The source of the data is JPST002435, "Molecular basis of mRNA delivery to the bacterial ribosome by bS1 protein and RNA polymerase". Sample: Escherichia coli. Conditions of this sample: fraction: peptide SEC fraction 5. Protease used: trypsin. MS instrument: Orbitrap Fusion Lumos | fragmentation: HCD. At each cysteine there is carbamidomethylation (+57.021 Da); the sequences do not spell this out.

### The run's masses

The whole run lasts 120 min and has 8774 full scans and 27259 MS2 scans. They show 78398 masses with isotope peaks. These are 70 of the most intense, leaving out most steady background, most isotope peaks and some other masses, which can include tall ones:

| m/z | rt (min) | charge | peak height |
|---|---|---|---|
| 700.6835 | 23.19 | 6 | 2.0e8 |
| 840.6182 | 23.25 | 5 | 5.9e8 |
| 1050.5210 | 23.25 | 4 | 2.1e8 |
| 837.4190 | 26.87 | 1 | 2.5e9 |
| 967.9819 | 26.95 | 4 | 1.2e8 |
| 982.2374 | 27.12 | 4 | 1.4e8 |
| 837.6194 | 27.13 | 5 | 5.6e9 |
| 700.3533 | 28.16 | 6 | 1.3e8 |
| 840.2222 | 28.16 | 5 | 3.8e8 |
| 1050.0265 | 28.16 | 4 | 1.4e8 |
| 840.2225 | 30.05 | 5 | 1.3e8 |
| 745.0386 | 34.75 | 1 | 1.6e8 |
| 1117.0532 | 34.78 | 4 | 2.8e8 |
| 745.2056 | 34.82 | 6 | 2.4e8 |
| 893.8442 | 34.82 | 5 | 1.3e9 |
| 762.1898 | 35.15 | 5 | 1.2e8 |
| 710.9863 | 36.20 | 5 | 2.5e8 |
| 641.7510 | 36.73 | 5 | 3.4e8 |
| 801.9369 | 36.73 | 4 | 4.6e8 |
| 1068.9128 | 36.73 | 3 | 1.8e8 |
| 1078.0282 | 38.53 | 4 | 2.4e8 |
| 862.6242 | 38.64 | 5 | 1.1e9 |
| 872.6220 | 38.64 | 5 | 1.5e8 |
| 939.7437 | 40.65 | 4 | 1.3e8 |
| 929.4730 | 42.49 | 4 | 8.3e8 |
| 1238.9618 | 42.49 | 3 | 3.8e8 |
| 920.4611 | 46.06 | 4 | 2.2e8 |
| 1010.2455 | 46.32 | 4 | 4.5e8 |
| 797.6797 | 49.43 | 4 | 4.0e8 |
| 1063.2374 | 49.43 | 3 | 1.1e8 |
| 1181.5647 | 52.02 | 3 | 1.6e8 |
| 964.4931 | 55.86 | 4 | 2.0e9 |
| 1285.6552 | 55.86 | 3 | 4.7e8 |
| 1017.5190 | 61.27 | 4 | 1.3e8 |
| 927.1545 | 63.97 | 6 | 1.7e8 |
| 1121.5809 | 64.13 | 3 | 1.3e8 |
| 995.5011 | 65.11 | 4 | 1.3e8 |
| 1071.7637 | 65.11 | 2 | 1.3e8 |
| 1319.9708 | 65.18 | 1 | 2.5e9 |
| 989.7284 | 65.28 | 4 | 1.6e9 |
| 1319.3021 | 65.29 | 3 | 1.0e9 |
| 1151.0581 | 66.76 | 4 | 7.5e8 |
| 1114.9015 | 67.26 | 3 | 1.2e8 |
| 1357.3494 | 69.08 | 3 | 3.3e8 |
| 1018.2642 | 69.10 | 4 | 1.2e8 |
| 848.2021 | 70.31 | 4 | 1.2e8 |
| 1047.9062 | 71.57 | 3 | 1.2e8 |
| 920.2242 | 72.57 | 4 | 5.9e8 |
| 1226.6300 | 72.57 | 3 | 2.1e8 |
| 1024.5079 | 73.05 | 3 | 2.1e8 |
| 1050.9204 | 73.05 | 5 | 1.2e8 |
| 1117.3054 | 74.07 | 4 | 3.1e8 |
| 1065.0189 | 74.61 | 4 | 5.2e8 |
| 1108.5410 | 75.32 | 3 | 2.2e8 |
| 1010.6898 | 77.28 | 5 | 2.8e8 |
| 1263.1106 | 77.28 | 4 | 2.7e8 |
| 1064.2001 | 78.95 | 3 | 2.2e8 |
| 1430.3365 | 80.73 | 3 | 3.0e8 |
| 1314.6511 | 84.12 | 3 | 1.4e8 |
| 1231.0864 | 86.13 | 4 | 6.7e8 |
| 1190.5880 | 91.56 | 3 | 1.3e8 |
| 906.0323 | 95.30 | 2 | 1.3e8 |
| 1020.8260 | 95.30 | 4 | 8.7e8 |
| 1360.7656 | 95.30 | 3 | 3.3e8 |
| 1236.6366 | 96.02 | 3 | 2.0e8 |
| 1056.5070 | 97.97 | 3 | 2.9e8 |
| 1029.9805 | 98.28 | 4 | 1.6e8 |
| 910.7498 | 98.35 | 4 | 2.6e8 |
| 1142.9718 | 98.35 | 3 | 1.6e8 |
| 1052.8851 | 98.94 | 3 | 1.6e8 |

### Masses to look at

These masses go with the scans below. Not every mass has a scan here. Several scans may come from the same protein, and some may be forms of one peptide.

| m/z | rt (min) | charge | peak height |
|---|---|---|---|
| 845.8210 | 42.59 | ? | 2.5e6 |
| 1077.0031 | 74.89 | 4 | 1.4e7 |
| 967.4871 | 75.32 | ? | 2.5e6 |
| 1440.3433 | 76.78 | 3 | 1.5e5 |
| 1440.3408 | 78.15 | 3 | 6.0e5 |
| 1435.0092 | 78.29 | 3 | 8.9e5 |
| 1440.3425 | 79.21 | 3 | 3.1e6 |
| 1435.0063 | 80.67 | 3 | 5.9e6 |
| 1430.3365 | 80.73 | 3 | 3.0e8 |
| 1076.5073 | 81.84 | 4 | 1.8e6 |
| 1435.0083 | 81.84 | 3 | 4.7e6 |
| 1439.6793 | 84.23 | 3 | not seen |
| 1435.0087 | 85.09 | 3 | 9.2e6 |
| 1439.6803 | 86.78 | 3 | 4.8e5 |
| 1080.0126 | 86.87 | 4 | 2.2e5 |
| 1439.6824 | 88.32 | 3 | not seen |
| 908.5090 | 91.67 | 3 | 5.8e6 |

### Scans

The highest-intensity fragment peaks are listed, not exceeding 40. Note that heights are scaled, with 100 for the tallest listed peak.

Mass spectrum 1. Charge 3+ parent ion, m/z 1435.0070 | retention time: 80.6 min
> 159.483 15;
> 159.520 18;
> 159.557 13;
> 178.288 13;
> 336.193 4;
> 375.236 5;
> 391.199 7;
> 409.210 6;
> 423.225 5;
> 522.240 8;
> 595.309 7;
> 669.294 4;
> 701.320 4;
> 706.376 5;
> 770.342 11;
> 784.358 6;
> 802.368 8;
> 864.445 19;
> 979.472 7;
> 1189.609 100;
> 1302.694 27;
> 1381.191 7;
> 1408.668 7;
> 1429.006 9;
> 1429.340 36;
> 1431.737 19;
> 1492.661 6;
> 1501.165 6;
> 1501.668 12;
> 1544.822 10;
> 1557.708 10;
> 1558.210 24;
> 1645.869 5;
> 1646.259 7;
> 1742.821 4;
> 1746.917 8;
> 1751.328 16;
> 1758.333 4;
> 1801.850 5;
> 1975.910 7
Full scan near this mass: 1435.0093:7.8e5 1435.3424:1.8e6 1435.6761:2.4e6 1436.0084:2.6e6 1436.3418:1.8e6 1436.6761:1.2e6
Peak assignments: y3 +SLR = 375.236, y6 +TTE = 706.376, y8 +SA = 864.445, y9 +D = 979.472, y11 +PL = 1189.609, y11^2 = 595.309, y12 +L = 1302.694, y13 +E = 1431.737, y14 +L = 1544.822, y15 +T = 1645.869, y16 +T = 1746.917, y30^2 = 1646.259, y32^2 +PI = 1751.328, y33^2 +T = 1801.850, b6 = 701.320, b7 +T = 802.368, b27^2 = 1501.165, b28^2 +L = 1557.708, y32-17^2 = 1742.821, b3-18 = 336.193, b4-18 = 423.225, b7-18 = 784.358, precursor-18^3 = 1429.006, precursor-17^3 = 1429.340, b27^2 M+1 = 1501.668, b28^2 M+1 = 1558.210
Ranking:
* E[+14.0157]PISMETPIGDDEDSHLGDFIEDTTLELPLDSATTESLR - 35%

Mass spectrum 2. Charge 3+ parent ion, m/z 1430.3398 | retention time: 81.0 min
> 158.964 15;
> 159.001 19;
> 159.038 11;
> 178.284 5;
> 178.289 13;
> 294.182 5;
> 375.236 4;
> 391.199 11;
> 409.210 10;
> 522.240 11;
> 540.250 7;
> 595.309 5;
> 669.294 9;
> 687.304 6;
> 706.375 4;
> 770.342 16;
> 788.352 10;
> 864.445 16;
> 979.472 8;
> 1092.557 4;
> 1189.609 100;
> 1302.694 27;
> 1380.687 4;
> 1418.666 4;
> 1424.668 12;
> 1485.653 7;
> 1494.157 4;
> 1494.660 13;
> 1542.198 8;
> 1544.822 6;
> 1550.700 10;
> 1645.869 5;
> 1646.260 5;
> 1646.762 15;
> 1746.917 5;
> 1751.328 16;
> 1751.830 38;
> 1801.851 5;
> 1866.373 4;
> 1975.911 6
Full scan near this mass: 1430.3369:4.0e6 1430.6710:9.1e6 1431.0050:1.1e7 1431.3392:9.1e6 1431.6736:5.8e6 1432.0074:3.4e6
Peak assignments: y3 +SLR = 375.236, y6 +TTE = 706.375, y8 +SA = 864.445, y9 +D = 979.472, y10 +L = 1092.557, y11 +P = 1189.609, y11^2 = 595.309, y12 +L = 1302.694, y14 +LE = 1544.822, y15 +T = 1645.869, y16 +T = 1746.917, y25^2 = 1380.687, y30^2 = 1646.260, y32^2 +PI = 1751.328, y33^2 +T = 1801.851, y34^2 +E = 1866.373, b6 = 687.304, b7 +T = 788.352, b27^2 = 1494.157, b28^2 +L = 1550.700, b4-18 = 409.210, b5-18 = 540.250, b6-18 = 669.294, b7-18 = 770.342, b30-18^2 = 1646.762, precursor-17^3 = 1424.668, b27^2 M+1 = 1494.660, y32^2 M+1 = 1751.830
Ranking:
* EPISMETPIGDDEDSHLGDFIEDTTLELPLDSATTESLR - 90%

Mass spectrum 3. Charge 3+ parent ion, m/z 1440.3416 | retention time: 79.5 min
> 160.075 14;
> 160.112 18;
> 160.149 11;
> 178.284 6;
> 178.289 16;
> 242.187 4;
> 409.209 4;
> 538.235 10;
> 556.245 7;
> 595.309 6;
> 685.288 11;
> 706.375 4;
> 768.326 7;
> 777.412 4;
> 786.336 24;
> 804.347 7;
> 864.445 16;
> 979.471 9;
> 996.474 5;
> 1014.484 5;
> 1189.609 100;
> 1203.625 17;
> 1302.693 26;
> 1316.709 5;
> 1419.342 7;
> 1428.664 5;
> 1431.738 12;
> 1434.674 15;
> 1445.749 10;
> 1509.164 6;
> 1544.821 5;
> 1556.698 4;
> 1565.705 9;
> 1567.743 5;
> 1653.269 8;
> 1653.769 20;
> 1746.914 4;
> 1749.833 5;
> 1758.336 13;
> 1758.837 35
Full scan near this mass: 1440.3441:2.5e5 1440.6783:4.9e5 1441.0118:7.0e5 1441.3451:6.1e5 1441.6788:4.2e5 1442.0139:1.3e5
Peak assignments: none made
Ranking: no confident match

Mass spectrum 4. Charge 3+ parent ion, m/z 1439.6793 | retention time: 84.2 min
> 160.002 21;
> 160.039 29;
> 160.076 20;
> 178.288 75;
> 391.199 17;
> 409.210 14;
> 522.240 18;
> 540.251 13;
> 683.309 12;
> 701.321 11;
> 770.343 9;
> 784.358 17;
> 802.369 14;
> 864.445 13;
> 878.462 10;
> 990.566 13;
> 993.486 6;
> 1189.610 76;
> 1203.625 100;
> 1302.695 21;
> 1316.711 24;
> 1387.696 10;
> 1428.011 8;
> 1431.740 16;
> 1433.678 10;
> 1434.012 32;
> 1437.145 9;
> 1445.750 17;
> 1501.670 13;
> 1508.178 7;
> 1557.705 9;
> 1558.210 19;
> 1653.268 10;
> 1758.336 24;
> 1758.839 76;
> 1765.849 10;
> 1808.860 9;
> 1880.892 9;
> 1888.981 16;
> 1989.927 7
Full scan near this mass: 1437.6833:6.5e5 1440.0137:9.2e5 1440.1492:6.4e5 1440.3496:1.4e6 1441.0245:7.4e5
Peak assignments: none made
Ranking: none found

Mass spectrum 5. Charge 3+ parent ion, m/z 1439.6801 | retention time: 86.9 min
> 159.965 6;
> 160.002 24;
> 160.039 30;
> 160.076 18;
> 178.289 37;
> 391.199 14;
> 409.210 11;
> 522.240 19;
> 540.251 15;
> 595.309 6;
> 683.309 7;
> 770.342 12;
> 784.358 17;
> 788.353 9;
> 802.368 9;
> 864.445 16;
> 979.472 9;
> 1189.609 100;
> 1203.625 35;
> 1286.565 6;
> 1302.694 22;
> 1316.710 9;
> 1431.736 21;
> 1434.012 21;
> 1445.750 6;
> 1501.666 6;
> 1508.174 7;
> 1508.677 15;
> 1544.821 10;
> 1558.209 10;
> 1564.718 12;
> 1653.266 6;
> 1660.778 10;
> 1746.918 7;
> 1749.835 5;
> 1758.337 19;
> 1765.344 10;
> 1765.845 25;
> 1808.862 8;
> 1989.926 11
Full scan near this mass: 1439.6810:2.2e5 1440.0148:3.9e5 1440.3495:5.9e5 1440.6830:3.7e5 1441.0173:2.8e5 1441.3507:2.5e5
Peak assignments: none made
Ranking: none found

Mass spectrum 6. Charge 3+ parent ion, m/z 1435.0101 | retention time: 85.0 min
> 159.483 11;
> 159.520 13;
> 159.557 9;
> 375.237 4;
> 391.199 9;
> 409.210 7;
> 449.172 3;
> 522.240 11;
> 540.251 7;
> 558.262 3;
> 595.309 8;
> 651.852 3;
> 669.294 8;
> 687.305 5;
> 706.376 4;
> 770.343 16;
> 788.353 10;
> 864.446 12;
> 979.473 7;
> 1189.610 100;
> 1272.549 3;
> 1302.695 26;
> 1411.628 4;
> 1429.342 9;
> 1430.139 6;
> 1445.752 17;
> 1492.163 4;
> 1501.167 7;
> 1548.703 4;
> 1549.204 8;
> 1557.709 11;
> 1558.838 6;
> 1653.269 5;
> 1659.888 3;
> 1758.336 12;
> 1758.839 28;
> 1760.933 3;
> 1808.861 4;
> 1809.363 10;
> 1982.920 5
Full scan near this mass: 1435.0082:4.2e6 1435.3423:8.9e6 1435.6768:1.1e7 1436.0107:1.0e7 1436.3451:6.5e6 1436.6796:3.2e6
Peak assignments: y3 +SLR = 375.237, y6 +TTE = 706.376, y8 +SA = 864.446, y9 +D = 979.473, y11 +PL = 1189.610, y11^2 = 595.309, y12 +L = 1302.695, y12^2 = 651.852, y13 +E[+14.0157] = 1445.752, y14 +L = 1558.838, y15 +T = 1659.888, y16 +T = 1760.933, y30^2 = 1653.269, y32^2 +PI = 1758.336, y33^2 +T = 1808.861, b5 = 558.262, b6 +E = 687.305, b7 +T = 788.353, b27^2 = 1501.167, b28^2 +L = 1557.709, b4-18 = 409.210, b5-18 = 540.251, b6-18 = 669.294, b7-18 = 770.343, b27-18^2 = 1492.163, b28-18^2 = 1548.703, precursor-17^3 = 1429.342, int SMET = 449.172, b28-18^2 M+1 = 1549.204, y32^2 M+1 = 1758.839, y33^2 M+1 = 1809.363
Ranking:
* EPISMETPIGDDEDSHLGDFIEDTTLE[+14.0157]LPLDSATTESLR - 40%

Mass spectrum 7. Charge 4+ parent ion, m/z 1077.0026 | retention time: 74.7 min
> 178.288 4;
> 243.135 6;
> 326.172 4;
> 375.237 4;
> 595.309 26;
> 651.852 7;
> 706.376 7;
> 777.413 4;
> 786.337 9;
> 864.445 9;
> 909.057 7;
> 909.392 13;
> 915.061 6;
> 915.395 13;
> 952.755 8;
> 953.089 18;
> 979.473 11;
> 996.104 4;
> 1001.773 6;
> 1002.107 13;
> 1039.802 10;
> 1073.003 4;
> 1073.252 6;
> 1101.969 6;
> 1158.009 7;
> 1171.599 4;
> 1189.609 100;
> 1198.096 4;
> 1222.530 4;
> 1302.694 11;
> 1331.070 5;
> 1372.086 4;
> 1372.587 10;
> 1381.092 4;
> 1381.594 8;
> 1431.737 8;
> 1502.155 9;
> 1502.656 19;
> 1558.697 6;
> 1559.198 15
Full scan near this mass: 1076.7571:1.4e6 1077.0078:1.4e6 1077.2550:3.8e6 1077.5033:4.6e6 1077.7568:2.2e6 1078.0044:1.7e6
Compared with scan 2, this peptide measures about 15.98 Da heavier. Shared peaks include that scan's y3, y6, y8, y9, y11, y11^2 and y12. Shifted by that mass, divided by the ion's charge: that scan's b27^2 to 1502.155, b28^2 to 1558.697.
Peak assignments: y3 +SLR = 375.237, y6 +TTE = 706.376, y7 +A = 777.413, y8 +S = 864.445, y9 +D = 979.473, y11 +PL = 1189.609, y11^2 = 595.309, y12 +L = 1302.694, y12^2 = 651.852, y13 +E = 1431.737, b21^2 = 1158.009, b22^2 +E = 1222.530, b25^2 +DTT = 1381.092, b27^2 +LE = 1502.155, b28^2 +L = 1558.697, y11-18 = 1171.599, b7-18 = 786.337, b25-18^2 = 1372.086, int IE = 243.135, int PLD = 326.172, b25-18^2 M+1 = 1372.587, b25^2 M+1 = 1381.594, b27^2 M+1 = 1502.656, b28^2 M+1 = 1559.198
Ranking:
* EPISM[+15.9949]ETPIGDDEDSHLGDFIEDTTLELPLDSATTESLR - 90%

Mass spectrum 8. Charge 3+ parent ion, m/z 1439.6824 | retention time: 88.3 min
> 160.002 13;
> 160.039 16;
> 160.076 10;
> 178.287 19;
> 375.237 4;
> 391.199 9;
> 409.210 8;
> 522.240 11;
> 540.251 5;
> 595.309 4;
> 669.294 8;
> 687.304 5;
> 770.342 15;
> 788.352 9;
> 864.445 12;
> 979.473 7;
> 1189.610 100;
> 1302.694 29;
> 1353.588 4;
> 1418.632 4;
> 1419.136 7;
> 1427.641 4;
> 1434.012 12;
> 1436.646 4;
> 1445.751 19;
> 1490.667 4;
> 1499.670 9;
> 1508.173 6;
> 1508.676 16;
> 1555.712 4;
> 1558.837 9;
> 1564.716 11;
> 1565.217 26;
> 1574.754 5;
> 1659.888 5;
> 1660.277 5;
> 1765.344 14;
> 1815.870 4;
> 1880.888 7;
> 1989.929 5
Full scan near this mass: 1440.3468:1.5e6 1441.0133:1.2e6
Peak assignments: none made
Ranking: unidentified

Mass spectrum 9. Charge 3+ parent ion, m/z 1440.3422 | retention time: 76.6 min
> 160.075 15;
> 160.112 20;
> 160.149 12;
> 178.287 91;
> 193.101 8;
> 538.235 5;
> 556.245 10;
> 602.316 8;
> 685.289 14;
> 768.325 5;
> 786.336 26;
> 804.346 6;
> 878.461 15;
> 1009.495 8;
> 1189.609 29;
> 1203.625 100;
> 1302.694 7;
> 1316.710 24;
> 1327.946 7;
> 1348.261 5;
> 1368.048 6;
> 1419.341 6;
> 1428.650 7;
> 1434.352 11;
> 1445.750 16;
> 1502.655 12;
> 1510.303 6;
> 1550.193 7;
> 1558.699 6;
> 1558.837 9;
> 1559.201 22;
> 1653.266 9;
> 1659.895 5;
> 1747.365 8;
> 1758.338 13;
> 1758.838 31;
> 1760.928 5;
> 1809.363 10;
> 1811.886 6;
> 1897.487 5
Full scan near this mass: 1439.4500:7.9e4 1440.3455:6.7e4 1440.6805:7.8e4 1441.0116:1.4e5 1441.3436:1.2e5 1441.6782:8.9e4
Peak assignments: y8 = 878.461, y11 +PLD = 1203.625, y11^2 = 602.316, y12 +L = 1316.710, y13 +E = 1445.750, y14 +L = 1558.837, y15 +T = 1659.895, y16 +T = 1760.928, y30^2 = 1653.266, y32^2 +PI = 1758.338, b7 = 804.346, b28^2 = 1558.699, b5-18 = 556.245, b6-18 = 685.289, b7-18 = 786.336, b28^2 M+1 = 1559.201, y32^2 M+1 = 1758.838
Ranking:
* EPISM[+15.9949]ETPIGDDEDSHLGDFIEDTTLELPLDSATTE[+14.0157]SLR - 35%

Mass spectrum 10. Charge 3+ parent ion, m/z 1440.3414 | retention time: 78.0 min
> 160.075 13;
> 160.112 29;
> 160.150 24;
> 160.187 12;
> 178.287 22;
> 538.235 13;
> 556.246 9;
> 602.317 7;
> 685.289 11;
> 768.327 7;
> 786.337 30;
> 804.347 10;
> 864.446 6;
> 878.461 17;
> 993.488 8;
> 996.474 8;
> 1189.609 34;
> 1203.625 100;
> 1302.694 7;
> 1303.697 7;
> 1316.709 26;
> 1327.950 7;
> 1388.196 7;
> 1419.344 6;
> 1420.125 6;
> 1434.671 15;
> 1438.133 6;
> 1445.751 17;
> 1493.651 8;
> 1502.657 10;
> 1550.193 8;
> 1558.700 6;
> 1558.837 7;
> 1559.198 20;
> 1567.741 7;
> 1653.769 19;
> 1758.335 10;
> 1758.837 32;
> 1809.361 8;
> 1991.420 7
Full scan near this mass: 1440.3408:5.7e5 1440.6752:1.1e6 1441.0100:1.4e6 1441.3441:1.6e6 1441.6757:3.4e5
Peak assignments: y8 = 878.461, y9 +D = 993.488, y11 +PL = 1203.625, y11^2 = 602.317, y12 +L = 1316.709, y13 +E = 1445.751, y14 +L = 1558.837, y32^2 = 1758.335, b7 = 804.347, b28^2 = 1558.700, b5-18 = 556.246, b6-18 = 685.289, b7-18 = 786.337, b9-18 = 996.474, precursor-17^3 = 1434.671, b28^2 M+1 = 1559.198, y32^2 M+1 = 1758.837
Ranking:
* EPISM[+15.9949]ETPIGDDEDSHLGDFIEDTTLELPLDSATTE[+14.0157]SLR - 30%
* EPISM[+15.9949]ETPIGDDEDSHLGDFIEDTTLELPLD[+14.0157]SATTESLR - 5%

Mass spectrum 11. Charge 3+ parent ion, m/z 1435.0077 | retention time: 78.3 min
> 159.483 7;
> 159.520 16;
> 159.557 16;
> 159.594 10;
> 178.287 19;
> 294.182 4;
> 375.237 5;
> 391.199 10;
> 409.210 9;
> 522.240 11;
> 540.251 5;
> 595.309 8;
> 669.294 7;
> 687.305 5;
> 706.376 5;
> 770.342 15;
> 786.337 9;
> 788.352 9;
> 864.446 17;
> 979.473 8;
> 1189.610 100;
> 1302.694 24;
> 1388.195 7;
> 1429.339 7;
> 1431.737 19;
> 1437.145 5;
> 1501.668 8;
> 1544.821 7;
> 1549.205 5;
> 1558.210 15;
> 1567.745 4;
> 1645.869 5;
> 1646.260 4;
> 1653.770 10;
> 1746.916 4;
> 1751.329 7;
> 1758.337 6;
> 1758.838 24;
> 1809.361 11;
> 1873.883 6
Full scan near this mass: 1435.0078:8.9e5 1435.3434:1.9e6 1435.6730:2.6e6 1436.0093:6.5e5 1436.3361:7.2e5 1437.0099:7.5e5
Peak assignments: none made
Ranking: none found

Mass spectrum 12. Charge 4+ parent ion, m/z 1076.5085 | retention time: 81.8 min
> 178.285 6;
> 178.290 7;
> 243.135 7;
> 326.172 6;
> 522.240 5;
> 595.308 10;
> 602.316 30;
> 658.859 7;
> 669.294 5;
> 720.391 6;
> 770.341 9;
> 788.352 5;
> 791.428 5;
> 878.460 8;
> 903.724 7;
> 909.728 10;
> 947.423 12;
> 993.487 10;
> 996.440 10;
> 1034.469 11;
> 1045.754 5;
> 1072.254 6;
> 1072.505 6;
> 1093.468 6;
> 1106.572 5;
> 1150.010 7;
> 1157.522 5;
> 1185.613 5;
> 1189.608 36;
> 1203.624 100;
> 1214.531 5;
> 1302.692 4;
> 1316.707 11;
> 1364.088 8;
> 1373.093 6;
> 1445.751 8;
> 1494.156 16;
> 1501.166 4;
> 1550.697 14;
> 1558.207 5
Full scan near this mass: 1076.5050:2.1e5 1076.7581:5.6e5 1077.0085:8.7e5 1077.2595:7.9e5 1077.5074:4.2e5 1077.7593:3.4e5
Peak assignments: y6 = 720.391, y7 +A = 791.428, y8 +S = 878.460, y9 +D = 993.487, y10 +L = 1106.572, y11 +P = 1203.624, y11^2 = 602.316, y12 +L = 1316.707, y12^2 = 658.859, y13 +E = 1445.751, b7 = 788.352, b20^2 = 1093.468, b21^2 +I = 1150.010, b22^2 +E = 1214.531, b25^2 +DTT = 1373.093, b27^2 +LE = 1494.156, b28^2 +L = 1550.697, y11-18 = 1185.613, b6-18 = 669.294, b7-18 = 770.341, b25-18^2 = 1364.088, precursor-17^4 = 1072.254, int IE = 243.135, int PLD = 326.172, precursor-17^4 M+1 = 1072.505
Ranking:
* EPISMETPIGDDEDSHLGDFIEDTTLELPLDSATTE[+14.0157]SLR - 35%

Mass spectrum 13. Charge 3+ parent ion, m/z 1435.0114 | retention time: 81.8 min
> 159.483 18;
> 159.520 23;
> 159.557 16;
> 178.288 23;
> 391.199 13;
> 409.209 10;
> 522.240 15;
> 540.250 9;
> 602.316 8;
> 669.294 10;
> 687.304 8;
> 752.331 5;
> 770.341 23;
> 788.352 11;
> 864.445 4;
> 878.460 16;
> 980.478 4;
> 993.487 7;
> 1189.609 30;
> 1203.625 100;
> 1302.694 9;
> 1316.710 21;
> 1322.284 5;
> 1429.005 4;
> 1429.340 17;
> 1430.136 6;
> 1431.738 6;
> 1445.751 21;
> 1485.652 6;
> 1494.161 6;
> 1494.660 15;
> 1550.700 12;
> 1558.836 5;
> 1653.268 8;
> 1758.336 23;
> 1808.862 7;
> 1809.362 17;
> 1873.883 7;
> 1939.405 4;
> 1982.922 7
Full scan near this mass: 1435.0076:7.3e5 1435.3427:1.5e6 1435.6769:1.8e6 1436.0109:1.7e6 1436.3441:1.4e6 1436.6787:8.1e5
Peak assignments: y8 = 878.460, y9 +D = 993.487, y11 +PL = 1203.625, y11^2 = 602.316, y12 +L = 1316.710, y13 +E = 1445.751, y14 +L = 1558.836, y30^2 = 1653.268, y32^2 +PI = 1758.336, y33^2 +T = 1808.862, b6 = 687.304, b7 +T = 788.352, b27^2 = 1494.161, b28^2 +L = 1550.700, b4-18 = 409.209, b5-18 = 540.250, b6-18 = 669.294, b7-18 = 770.341, b9-18 = 980.478, precursor-18^3 = 1429.005, precursor-17^3 = 1429.340, b27^2 M+1 = 1494.660, y33^2 M+1 = 1809.362
Ranking:
* EPISMETPIGDDEDSHLGDFIEDTTLELPLDSATTE[+14.0157]SLR - 30%
* EPISMETPIGDDEDSHLGDFIEDTTLELPLD[+14.0157]SATTESLR - 5%

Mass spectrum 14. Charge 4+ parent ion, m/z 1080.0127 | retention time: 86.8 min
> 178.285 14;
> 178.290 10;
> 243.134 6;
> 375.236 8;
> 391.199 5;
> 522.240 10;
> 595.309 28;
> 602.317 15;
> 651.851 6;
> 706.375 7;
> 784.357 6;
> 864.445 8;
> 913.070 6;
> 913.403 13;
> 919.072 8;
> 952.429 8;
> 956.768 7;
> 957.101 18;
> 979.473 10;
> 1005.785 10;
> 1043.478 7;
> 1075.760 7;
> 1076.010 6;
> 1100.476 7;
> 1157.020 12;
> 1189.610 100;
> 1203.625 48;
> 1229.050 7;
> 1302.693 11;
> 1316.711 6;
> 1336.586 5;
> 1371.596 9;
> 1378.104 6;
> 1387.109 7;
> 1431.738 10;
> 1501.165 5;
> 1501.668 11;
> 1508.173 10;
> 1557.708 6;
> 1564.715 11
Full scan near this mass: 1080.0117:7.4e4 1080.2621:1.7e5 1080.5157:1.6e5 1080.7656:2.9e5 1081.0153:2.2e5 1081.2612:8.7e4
Peak assignments: none made
Ranking: no reliable match

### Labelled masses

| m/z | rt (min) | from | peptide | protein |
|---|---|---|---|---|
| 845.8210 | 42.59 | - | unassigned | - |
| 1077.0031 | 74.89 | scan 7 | EPISM[+15.9949]ETPIGDDEDSHLGDFIEDTTLELPLDSATTESLR | rpoD |
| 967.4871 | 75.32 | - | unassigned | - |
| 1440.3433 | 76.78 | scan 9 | EPISM[+15.9949]ETPIGDDEDSHLGDFIEDTTLELPLDSATTE[+14.0157]SLR (only a guess) | rpoD, if the peptide is right |
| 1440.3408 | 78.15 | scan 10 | EPISM[+15.9949]ETPIGDDEDSHLGDFIEDTTLELPLDSATTE[+14.0157]SLR (only a guess) | rpoD, if the peptide is right |
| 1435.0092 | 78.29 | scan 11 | unassigned | - |
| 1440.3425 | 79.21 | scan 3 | unassigned | - |
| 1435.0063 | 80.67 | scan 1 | E[+14.0157]PISMETPIGDDEDSHLGDFIEDTTLELPLDSATTESLR (only a guess) | rpoD, if the peptide is right |
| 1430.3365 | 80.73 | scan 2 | EPISMETPIGDDEDSHLGDFIEDTTLELPLDSATTESLR | rpoD |
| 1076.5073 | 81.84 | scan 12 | EPISMETPIGDDEDSHLGDFIEDTTLELPLDSATTE[+14.0157]SLR (only a guess) | rpoD, if the peptide is right |
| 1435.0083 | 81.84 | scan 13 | EPISMETPIGDDEDSHLGDFIEDTTLELPLDSATTE[+14.0157]SLR (only a guess) | rpoD, if the peptide is right |
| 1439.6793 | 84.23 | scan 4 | unassigned | - |
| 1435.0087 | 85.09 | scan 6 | EPISMETPIGDDEDSHLGDFIEDTTLE[+14.0157]LPLDSATTESLR (only a guess) | rpoD, if the peptide is right |
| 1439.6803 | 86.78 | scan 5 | unassigned | - |
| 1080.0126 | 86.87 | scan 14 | unassigned | - |
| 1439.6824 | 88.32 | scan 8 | unassigned | - |
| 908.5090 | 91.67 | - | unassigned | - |